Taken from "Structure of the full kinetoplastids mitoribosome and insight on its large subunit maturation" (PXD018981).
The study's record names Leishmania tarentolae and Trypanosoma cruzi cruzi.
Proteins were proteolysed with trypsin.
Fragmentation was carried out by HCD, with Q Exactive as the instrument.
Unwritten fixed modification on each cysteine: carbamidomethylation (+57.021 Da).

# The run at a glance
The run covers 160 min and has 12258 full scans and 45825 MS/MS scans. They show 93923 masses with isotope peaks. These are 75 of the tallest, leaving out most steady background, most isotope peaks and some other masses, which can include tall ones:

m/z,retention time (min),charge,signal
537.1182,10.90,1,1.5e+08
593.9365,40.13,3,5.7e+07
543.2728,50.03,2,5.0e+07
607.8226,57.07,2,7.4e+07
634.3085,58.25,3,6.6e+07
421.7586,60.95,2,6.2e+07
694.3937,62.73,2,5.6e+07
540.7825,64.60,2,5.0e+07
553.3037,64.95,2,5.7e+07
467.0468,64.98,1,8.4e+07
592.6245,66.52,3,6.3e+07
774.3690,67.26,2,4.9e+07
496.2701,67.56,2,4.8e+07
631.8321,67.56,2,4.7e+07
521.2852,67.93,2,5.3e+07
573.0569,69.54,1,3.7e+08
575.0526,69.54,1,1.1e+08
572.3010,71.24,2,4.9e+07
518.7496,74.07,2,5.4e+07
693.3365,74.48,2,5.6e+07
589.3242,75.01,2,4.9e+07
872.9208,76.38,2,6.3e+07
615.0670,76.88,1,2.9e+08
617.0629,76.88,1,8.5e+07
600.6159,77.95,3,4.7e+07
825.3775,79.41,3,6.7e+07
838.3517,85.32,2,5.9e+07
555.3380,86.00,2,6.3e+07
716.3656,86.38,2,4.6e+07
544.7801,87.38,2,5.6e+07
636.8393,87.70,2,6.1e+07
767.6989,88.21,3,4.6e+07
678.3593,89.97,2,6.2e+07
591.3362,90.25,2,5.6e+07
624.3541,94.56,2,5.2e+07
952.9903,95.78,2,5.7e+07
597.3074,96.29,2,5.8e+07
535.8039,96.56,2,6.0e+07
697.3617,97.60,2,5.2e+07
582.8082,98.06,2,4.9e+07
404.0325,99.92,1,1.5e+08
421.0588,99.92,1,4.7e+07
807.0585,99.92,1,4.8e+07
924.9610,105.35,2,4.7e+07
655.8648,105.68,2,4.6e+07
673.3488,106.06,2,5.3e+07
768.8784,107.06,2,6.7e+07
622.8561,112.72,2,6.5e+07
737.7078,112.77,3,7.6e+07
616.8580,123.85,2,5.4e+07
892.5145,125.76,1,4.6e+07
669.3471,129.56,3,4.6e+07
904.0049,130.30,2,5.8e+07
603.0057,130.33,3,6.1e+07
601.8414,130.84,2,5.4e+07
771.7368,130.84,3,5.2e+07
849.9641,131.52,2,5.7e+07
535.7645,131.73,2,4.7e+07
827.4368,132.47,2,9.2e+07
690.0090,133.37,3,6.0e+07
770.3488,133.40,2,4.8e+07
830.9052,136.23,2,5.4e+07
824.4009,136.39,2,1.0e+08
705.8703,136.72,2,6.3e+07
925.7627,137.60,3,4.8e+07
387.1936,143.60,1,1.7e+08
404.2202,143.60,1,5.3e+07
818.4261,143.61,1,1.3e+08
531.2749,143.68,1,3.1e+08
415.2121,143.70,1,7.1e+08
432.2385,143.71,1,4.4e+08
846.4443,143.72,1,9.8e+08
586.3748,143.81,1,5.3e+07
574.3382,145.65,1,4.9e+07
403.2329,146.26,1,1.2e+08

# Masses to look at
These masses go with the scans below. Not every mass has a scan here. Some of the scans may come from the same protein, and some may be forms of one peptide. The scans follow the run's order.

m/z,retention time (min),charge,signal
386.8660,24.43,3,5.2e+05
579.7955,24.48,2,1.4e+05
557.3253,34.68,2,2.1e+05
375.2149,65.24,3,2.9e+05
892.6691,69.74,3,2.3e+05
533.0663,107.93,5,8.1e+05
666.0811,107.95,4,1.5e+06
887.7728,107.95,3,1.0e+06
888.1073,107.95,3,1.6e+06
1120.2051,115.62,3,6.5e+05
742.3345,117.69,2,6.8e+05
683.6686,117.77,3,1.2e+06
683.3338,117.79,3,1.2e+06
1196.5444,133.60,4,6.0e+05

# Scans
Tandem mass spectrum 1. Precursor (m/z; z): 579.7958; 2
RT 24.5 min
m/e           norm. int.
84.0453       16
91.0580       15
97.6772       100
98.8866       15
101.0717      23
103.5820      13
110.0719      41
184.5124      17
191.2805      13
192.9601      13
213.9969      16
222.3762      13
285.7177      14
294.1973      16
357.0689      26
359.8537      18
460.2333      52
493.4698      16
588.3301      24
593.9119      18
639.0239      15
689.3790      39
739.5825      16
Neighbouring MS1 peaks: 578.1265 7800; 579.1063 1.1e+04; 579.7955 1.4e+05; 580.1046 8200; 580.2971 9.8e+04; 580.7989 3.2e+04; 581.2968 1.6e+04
Marked peaks: y4 460.2333 | Imm-H 110.0719 | y6 689.3790 | y5 588.3301 | Imm-Q 101.0717 | Imm-Q-NH3 84.0453
Candidate peptides:
* FGQHTKPMGR (good, 90%)
From: Pentacotripeptide-repeat region of PRORP domain-containing protein (LtaPh_1616300, A0A640KE88)

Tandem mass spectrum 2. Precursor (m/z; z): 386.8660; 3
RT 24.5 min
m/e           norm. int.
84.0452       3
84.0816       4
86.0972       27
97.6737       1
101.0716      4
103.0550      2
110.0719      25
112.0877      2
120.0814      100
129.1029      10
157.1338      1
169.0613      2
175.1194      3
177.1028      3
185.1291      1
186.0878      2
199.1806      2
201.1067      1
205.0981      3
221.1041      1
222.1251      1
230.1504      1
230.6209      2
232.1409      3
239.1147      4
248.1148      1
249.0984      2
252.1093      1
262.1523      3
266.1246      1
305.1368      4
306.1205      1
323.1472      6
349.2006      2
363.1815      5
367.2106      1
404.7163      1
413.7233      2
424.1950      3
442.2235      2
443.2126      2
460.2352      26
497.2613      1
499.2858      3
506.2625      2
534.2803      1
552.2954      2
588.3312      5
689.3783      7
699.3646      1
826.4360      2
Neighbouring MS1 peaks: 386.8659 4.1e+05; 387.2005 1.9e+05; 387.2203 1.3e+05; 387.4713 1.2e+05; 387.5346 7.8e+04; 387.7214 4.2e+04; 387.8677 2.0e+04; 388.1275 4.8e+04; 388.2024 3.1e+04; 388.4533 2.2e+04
Same neutral mass as scan 1, in a different charge state and at about the same time. Shared peaks include that scan's y4, y5 and y6.
Marked peaks: Imm-F 120.0814 | y4 460.2352 | Imm-H 110.0719 | y6 689.3783 | GQH internal 323.1472 | y3 363.1815 | y5 588.3312 | HT internal 239.1147 | Imm-K-NH3 84.0816 | Imm-Q 101.0716 | a2 177.1028 | y1 175.1194 | b2 205.0981 | y2 232.1409 | GQHT internal 424.1950 | Imm-Q-NH3 84.0452 | y9 2+ 506.2625 | HTK-H2O internal 349.2006 | GQ internal 186.0878 | y4-H2O 442.2235 | y4 2+ 230.6209 | Imm-R-NH3 112.0877 | y7 2+ 413.7233 | y7 826.4360 | y4-NH3 443.2126 | HT-H2O internal 221.1041 | TK internal 230.1504 | y7-H2O 2+ 404.7163 | b6 699.3646 | HTK internal 367.2106 | QH internal 266.1246 | y9-H2O 2+ 497.2613
Candidate peptides:
* FGQHTKPMGR (firm, 99%)
From: Pentacotripeptide-repeat region of PRORP domain-containing protein (LtaPh_1616300, A0A640KE88)

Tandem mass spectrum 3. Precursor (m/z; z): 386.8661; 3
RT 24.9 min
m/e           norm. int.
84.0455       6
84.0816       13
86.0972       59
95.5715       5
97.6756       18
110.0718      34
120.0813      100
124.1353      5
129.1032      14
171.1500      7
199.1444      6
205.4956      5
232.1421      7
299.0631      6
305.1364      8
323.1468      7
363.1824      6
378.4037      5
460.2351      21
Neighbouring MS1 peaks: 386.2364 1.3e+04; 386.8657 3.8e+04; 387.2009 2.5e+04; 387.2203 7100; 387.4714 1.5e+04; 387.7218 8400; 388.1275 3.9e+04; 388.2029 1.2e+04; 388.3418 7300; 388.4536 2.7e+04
The same precursor as scan 2 and at about the same time. Recurring here: that scan's y2, y3 and y4.
Marked peaks: Imm-F 120.0813 | Imm-H 110.0718 | y4 460.2351 | Imm-K-NH3 84.0816 | y2 232.1421 | GQH internal 323.1468 | Imm-Q-NH3 84.0455 | y3 363.1824
Candidate peptides:
* FGQHTKPMGR (good, 90%)
From: Pentacotripeptide-repeat region of PRORP domain-containing protein (LtaPh_1616300, A0A640KE88)

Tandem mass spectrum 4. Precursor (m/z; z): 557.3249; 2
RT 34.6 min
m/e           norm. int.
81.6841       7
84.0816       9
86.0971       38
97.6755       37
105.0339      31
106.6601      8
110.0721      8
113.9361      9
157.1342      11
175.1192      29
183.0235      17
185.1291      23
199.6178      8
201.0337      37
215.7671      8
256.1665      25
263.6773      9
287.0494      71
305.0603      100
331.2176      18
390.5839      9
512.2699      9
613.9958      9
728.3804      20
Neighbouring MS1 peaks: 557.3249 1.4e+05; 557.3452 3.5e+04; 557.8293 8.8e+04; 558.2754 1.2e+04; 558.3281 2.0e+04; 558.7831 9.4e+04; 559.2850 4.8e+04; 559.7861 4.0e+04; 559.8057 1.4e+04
Marked peaks: no ion series assigned
Candidate peptides: unassigned

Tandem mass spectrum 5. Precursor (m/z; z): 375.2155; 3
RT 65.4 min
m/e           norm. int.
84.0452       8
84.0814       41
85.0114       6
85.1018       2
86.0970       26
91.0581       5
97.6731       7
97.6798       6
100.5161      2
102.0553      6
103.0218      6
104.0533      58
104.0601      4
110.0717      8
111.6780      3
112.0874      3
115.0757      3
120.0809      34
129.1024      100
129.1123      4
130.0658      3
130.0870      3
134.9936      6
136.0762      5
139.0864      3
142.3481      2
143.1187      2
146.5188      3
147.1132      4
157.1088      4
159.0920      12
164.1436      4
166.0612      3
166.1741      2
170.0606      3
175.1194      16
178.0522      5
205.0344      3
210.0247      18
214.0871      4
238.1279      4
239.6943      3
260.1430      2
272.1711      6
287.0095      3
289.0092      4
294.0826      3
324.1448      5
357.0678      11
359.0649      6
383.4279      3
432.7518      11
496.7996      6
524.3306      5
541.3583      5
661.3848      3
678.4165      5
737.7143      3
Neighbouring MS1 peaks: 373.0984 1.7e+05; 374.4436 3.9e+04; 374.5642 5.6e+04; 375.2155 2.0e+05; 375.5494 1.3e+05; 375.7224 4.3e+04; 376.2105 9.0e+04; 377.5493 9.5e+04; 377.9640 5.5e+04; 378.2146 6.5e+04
Marked peaks: Imm-M 104.0533 | Imm-K-NH3 84.0814 | Imm-L/I 86.0970 | y1 175.1194 | Imm-W 159.0920 | y6 2+ 432.7518 | Imm-H 110.0717 | y2 272.1711 | y7 2+ 496.7996 | y4 541.3583 | y5 678.4165 | y4-NH3 524.3306 | Imm-R 129.1123 | y1-H2O 157.1088 | Imm-R-NH3 112.0874 | y5-NH3 661.3848 | b2 260.1430
Candidate peptides:
* MKWHLRPR (firm, 99%)
From: Pentacotripeptide-repeat region of PRORP domain-containing protein (LtaPh_1616300, A0A640KE88)

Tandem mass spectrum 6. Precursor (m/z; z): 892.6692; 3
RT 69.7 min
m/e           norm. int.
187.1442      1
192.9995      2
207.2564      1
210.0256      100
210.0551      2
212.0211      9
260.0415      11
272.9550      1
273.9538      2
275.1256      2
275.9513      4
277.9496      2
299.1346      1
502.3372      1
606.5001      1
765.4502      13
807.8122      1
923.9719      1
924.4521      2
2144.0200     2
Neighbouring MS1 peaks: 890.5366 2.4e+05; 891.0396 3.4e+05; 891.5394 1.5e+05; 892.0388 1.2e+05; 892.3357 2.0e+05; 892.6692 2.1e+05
Marked peaks: no ion series assigned
Candidate peptides: unknown

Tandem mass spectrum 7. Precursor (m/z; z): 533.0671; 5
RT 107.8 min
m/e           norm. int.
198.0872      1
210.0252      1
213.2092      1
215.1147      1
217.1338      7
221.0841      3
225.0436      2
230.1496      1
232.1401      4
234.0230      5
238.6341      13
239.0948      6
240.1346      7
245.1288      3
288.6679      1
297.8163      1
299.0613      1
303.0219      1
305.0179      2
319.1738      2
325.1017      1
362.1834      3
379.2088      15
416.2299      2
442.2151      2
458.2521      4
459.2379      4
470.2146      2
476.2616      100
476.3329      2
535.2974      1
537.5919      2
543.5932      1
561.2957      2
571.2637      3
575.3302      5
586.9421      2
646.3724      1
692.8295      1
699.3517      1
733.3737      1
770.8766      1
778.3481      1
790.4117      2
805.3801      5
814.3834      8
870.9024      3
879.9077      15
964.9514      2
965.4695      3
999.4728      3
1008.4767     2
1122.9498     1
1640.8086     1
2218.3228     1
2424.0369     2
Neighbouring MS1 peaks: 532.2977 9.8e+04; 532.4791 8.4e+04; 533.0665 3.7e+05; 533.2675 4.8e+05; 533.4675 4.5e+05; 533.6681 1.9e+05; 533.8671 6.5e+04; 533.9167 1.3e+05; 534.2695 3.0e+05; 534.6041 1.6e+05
Marked peaks: y4 476.2616 | b16 2+ 879.9077 | y3 379.2088 | y4 2+ 238.6341 | b15 2+ 814.3834 | PF-CO internal 217.1338 | y5 575.3302 | b15-H2O 2+ 805.3801 | y2 232.1401 | y4-NH3 459.2379 | y4-H2O 458.2521 | b19-H2O 2+ 999.4728 | b16-H2O 2+ 870.9024 | PF internal 245.1288 | b5 571.2637 | y3-NH3 362.1834 | b19 2+ 1008.4767 | b4 470.2146 | b18 2+ 964.9514 | y11 2+ 561.2957 | b16 3+ 586.9421 | y8 790.4117 | b6 699.3517 | y6 646.3724 | y2-NH3 215.1147 | b14 2+ 770.8766 | b12 2+ 692.8295 | TK internal 230.1496
Candidate peptides:
* FGQHTKPMGREDVGSMLGSAVPFGR (firm, 99%)
From: Pentacotripeptide-repeat region of PRORP domain-containing protein (LtaPh_1616300, A0A640KE88)

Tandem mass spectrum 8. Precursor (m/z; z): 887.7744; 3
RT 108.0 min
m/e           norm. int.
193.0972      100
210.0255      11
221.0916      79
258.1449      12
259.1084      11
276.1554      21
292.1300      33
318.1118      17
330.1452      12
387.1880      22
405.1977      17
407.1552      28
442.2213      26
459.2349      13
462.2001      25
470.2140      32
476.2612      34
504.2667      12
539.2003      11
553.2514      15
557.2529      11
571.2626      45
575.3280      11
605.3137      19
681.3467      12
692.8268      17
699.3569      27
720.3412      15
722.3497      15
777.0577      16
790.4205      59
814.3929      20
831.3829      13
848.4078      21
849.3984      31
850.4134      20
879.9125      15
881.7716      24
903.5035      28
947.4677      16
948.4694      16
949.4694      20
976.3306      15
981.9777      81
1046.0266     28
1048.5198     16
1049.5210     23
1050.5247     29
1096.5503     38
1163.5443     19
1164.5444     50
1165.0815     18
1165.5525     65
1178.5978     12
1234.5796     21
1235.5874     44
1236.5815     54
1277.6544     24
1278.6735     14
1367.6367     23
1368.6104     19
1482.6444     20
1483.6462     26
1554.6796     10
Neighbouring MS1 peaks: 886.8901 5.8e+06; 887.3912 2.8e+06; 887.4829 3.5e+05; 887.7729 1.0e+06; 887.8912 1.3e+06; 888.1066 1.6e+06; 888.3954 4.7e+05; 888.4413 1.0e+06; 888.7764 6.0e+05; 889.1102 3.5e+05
Same neutral mass as scan 7, in a different charge state and at about the same time. The peaks in common include that scan's b5, b6, b12 2+, b15 2+, b16 2+, y4, y5 and y8.
Marked peaks: y19 2+ 981.9777 | y8 790.4205 | b5 571.2626 | b24-NH3 2+ 1235.5874 | y21 2+ 1096.5503 | y4 476.2612 | b4 470.2140 | y9 903.5035 | y20 2+ 1046.0266 | b6 699.3569 | a4 442.2213 | precursor-H2O 3+ 881.7716 | b15 2+ 814.3929 | y22 2+ 1165.0815 | b12 2+ 692.8268 | y22 3+ 777.0577 | b5-H2O 553.2514 | b16 2+ 879.9125 | y4-NH3 459.2349 | LGS internal 258.1449 | y12 1178.5978 | b6-H2O 681.3467 | y5 575.3280
Candidate peptides:
* FGQHTKPMGREDVGSMLGSAVPFGR (good, 90%)
From: Pentacotripeptide-repeat region of PRORP domain-containing protein (LtaPh_1616300, A0A640KE88)
Likely interfering peptide: GYADMADTVQDTVEEK (2+, m/z 886.39): b2 221.0916 | y2 276.1554 | b3 292.1300 | y3 405.1977 | b4 407.1552 | y4 504.2667 | y5 605.3137 | y6 720.3412 | y8 947.4677 | y9 1048.5198 | y10 1163.5443 | y11 1234.5796

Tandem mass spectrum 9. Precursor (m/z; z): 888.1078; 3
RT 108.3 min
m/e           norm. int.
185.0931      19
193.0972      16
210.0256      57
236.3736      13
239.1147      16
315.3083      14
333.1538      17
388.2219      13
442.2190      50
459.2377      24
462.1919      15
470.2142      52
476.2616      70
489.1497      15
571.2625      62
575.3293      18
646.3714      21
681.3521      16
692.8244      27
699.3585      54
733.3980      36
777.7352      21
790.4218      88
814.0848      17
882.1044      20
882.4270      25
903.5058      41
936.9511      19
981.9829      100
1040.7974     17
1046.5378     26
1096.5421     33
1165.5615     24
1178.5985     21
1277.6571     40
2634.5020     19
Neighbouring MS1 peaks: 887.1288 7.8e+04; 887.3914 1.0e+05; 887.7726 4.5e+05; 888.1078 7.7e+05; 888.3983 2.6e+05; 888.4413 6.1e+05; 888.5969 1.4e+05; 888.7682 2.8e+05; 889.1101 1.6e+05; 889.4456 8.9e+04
Marked peaks: y19 2+ 981.9829 | y8 790.4218 | y4 476.2616 | b5 571.2625 | b6 699.3585 | b4 470.2142 | a4 442.2190 | y9 903.5058 | y13 1277.6571 | y7 733.3980 | y21 2+ 1096.5421 | b12 2+ 692.8244 | y4-NH3 459.2377 | y6 646.3714 | y12 1178.5985 | precursor-NH3 3+ 882.1044 | y5 575.3293 | b3 333.1538 | b6-H2O 681.3521 | HT internal 239.1147
Candidate peptides:
* FGQHTKPMGREDVGSMLGSAVPFGR picked at isotope +1 (firm, 99%)
From: Pentacotripeptide-repeat region of PRORP domain-containing protein (LtaPh_1616300, A0A640KE88)

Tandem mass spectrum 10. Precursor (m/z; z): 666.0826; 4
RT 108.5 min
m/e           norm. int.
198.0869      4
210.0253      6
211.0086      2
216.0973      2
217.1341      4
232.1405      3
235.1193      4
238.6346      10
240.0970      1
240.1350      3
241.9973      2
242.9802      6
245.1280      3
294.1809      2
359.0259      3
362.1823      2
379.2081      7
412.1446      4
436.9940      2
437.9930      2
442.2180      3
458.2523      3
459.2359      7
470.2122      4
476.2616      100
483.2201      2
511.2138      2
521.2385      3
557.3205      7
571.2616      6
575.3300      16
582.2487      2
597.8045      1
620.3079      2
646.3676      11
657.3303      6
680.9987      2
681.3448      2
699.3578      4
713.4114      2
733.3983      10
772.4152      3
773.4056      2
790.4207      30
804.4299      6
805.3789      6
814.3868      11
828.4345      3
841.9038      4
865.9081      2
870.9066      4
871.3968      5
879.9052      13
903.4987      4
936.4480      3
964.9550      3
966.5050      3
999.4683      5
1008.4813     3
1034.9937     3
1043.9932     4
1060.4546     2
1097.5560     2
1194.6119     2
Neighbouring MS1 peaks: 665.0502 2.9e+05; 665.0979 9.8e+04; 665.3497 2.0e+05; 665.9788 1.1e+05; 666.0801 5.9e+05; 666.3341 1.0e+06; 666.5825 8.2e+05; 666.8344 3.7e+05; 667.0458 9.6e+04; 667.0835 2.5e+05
The same neutral mass as scan 8, at another charge. The peaks in common include scan 8's b5, b6, b15 2+, b16 2+, y4, y5, y8 and y9.
Marked peaks: y4 476.2616 | y8 790.4207 | y5 575.3300 | b16 2+ 879.9052 | b15 2+ 814.3868 | y6 646.3676 | y4 2+ 238.6346 | y7 733.3983 | y3 379.2081 | y4-NH3 459.2359 | b15-H2O 2+ 805.3789 | b5 571.2616 | b19-H2O 2+ 999.4683 | b16-NH3 2+ 871.3968 | b6 699.3578 | b16-H2O 2+ 870.9066 | b4 470.2122 | b20 2+ 1043.9932 | PF-CO internal 217.1341 | GSA-H2O internal 198.0869 | y9 903.4987 | b17 2+ 936.4480 | b18 2+ 964.9550 | PF internal 245.1280 | b19 2+ 1008.4813 | a4 442.2180 | y8-H2O 772.4152 | y2 232.1405 | b20-H2O 2+ 1034.9937 | y4-H2O 458.2523 | GSA internal 216.0973 | y3-NH3 362.1823 | b6-H2O 681.3448
Candidate peptides:
* FGQHTKPMGREDVGSMLGSAVPFGR (firm, 99%)
From: Pentacotripeptide-repeat region of PRORP domain-containing protein (LtaPh_1616300, A0A640KE88)

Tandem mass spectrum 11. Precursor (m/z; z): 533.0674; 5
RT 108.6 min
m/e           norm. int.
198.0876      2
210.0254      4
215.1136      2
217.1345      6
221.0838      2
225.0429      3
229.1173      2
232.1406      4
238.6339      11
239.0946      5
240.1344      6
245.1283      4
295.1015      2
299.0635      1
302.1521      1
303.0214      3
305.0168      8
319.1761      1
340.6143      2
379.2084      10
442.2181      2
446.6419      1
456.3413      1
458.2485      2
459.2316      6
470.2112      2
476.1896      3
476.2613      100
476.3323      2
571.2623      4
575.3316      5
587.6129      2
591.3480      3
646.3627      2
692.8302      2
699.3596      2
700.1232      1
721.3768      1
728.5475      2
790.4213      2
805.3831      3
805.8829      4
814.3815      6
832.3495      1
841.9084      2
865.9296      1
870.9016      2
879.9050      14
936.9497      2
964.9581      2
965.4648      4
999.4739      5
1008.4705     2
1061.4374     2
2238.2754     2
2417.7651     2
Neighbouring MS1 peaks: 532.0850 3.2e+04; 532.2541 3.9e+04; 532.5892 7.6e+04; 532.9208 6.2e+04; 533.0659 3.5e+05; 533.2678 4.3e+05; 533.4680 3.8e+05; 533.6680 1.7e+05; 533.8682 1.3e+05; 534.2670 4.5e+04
Same neutral mass as scan 10, in a different charge state and at about the same time. The peaks in common include that scan's b19 2+, y2, y3, y4, y4 2+, y5, y6 and y8.
Marked peaks: y4 476.2613 | b16 2+ 879.9050 | y4 2+ 238.6339 | y3 379.2084 | PF-CO internal 217.1345 | b15 2+ 814.3815 | y4-NH3 459.2316 | y5 575.3316 | b19-H2O 2+ 999.4739 | PF internal 245.1283 | b15-H2O 2+ iso1 805.8829 | b18 2+ iso1 965.4648 | y2 232.1406 | b5 571.2623 | b15-H2O 2+ 805.3831 | b16-H2O 2+ 870.9016 | b6 699.3596 | y8 790.4213 | y4-H2O 458.2485 | a4 442.2181 | y6 646.3627 | b18 2+ 964.9581 | b12 2+ 692.8302 | b19 2+ 1008.4705 | y2-NH3 215.1136 | b4 470.2112 | MLG internal 302.1521
Candidate peptides:
* FGQHTKPMGREDVGSMLGSAVPFGR (firm, 99%)
From: Pentacotripeptide-repeat region of PRORP domain-containing protein (LtaPh_1616300, A0A640KE88)

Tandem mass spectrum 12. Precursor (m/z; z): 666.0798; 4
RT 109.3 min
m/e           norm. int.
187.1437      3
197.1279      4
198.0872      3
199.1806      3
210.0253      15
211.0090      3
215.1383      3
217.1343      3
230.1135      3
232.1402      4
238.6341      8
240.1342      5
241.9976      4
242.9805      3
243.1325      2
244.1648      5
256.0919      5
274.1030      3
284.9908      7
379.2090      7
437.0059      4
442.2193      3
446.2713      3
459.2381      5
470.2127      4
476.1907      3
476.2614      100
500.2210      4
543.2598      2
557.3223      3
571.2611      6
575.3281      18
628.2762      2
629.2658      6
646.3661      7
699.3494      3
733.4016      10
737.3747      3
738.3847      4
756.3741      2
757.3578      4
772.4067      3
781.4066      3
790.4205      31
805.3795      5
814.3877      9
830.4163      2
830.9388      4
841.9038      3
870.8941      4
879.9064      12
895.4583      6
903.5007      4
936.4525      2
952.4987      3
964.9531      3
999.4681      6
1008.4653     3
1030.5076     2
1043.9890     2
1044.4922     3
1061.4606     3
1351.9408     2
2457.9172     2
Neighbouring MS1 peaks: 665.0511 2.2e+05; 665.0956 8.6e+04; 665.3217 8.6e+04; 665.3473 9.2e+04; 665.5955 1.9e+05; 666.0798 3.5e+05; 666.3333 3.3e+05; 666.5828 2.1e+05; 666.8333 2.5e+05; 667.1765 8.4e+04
The same neutral mass as scan 7, in a different charge state. Shared peaks include scan 7's b19 2+, y2, y3, y4, y4 2+, y5, y6 and y8.
Marked peaks: y4 476.2614 | y8 790.4205 | y5 575.3281 | b16 2+ 879.9064 | y7 733.4016 | b15 2+ 814.3877 | y4 2+ 238.6341 | y6 646.3661 | y3 379.2090 | b5 571.2611 | b19-H2O 2+ 999.4681 | b15-H2O 2+ 805.3795 | y4-NH3 459.2381 | b16-H2O 2+ 870.8941 | y9 903.5007 | y2 232.1402 | b4 470.2127 | VP internal 197.1279 | b6 699.3494 | b20 2+ iso1 1044.4922 | y8-H2O 772.4067 | b18 2+ 964.9531 | a4 442.2193 | b19 2+ 1008.4653 | b15 3+ 543.2598 | b17 2+ 936.4525 | y16-H2O 2+ 830.4163 | b20 2+ 1043.9890
Candidate peptides:
* FGQHTKPMGREDVGSMLGSAVPFGR (firm, 99%)
From: Pentacotripeptide-repeat region of PRORP domain-containing protein (LtaPh_1616300, A0A640KE88)

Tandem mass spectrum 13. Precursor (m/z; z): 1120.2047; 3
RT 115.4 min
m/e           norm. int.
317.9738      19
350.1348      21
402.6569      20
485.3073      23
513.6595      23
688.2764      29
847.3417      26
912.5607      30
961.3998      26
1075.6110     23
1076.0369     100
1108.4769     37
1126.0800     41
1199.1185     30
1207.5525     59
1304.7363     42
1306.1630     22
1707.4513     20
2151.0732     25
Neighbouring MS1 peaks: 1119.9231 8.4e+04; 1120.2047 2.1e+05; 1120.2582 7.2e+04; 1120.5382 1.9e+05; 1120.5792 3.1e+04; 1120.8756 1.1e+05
Marked peaks: no ion series assigned
Candidate peptides: unassigned

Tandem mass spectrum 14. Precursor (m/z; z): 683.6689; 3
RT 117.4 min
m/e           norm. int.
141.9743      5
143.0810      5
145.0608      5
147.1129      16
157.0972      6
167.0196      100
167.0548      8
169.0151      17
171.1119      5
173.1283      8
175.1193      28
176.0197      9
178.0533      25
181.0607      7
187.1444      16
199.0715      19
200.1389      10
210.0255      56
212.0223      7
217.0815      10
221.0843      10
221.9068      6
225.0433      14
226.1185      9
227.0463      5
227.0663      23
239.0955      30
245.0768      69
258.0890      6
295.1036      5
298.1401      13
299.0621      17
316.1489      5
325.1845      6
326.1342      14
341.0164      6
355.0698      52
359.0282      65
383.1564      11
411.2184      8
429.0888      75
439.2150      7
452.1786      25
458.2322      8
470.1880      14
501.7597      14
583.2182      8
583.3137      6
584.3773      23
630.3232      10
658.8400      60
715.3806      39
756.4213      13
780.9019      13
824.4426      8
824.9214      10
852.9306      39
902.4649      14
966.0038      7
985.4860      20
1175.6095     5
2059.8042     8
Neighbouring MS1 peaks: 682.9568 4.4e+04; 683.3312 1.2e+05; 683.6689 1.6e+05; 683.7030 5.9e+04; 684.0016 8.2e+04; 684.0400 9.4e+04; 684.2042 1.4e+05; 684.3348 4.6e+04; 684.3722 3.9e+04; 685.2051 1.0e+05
Marked peaks: b2 245.0768 | y13 2+ 658.8400 | y14 2+ 715.3806 | y17 2+ 852.9306 | y1 175.1193 | b2-H2O 227.0663 | y9-NH3 985.4860 | b5-H2O 470.1880 | b3-H2O 326.1342 | y9 2+ 501.7597 | y18 2+ 902.4649 | y15 2+ 780.9019 | b4-H2O 383.1564 | y12 2+ 630.3232 | a2 217.0815 | y4 458.2322 | a3 316.1489
Candidate peptides:
* EDVGSMLGSAVPFGRSPGER picked at isotope +1 (good, 90%)
From: Pentacotripeptide-repeat region of PRORP domain-containing protein (LtaPh_1616300, A0A640KE88)

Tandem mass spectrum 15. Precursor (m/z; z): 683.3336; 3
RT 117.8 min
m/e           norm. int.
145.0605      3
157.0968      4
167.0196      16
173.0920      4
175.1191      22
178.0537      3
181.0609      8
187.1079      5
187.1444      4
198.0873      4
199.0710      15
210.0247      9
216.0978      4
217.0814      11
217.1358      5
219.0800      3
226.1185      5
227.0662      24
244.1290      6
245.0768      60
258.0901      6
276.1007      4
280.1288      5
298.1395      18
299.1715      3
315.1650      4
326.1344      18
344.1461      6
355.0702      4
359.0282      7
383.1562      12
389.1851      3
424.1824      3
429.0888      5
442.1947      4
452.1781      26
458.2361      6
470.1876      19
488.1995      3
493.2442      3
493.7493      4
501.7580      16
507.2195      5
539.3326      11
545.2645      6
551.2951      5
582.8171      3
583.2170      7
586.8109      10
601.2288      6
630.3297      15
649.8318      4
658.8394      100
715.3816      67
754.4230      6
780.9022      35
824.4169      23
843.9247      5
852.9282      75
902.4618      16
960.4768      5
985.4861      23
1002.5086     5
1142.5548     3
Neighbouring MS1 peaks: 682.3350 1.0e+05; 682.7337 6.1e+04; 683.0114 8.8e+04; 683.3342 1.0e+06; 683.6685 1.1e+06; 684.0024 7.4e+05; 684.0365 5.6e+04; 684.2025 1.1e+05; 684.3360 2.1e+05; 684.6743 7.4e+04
Marked peaks: y13 2+ 658.8394 | y17 2+ 852.9282 | y14 2+ 715.3816 | b2 245.0768 | y15 2+ 780.9022 | b2-H2O 227.0662 | y16 2+ 824.4169 | y9-NH3 985.4861 | y1 175.1191 | b5-H2O 470.1876 | b3-H2O 326.1344 | y9 2+ 501.7580 | y18 2+ 902.4618 | y12 2+ 630.3297 | b4-H2O 383.1562 | a2 217.0814 | y11 2+ 586.8109 | GSM-H2O internal 258.0901 | b3 344.1461 | b6-H2O 601.2288 | y4 458.2361 | y5 545.2645 | VGS internal 244.1290 | VGS-H2O internal 226.1185 | y10 2+ 551.2951 | y17-H2O 2+ 843.9247 | y9 1002.5086 | GSM internal 276.1007 | GSAV internal 315.1650 | GSA-H2O internal 198.0873 | y13-H2O 2+ 649.8318 | GSA internal 216.0978 | VG internal 157.0968 | y9-NH3 2+ iso1 493.7493 | GS internal 145.0605 | b5 488.1995 | SM internal 219.0800 | GSML internal 389.1851 | y9-NH3 2+ 493.2442
Candidate peptides:
* EDVGSMLGSAVPFGRSPGER (firm, 99%)
From: Pentacotripeptide-repeat region of PRORP domain-containing protein (LtaPh_1616300, A0A640KE88)

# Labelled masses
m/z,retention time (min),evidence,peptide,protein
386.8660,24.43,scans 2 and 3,FGQHTKPMGR,Pentacotripeptide-repeat region of PRORP domain-containing protein (A0A640KE88)
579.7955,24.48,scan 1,FGQHTKPMGR,Pentacotripeptide-repeat region of PRORP domain-containing protein (A0A640KE88)
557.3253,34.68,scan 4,no label,-
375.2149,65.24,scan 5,MKWHLRPR,Pentacotripeptide-repeat region of PRORP domain-containing protein (A0A640KE88)
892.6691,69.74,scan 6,no label,-
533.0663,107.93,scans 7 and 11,FGQHTKPMGREDVGSMLGSAVPFGR,Pentacotripeptide-repeat region of PRORP domain-containing protein (A0A640KE88)
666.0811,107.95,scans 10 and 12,FGQHTKPMGREDVGSMLGSAVPFGR,Pentacotripeptide-repeat region of PRORP domain-containing protein (A0A640KE88)
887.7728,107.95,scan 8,FGQHTKPMGREDVGSMLGSAVPFGR,Pentacotripeptide-repeat region of PRORP domain-containing protein (A0A640KE88)
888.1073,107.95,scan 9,FGQHTKPMGREDVGSMLGSAVPFGR picked at isotope +1,Pentacotripeptide-repeat region of PRORP domain-containing protein (A0A640KE88)
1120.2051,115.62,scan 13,no label,-
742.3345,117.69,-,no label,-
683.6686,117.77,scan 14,EDVGSMLGSAVPFGRSPGER picked at isotope +1,Pentacotripeptide-repeat region of PRORP domain-containing protein (A0A640KE88)
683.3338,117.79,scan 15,EDVGSMLGSAVPFGRSPGER,Pentacotripeptide-repeat region of PRORP domain-containing protein (A0A640KE88)
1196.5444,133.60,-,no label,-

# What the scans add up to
- Scans 1, 2, 3, 5, 7, 8, 9, 10, 11, 12, 14 and 15: 4 peptides of Pentacotripeptide-repeat region of PRORP domain-containing protein (LtaPh_1616300, A0A640KE88). These scans cover residues 646-653 and 660-689 of its 691 residues.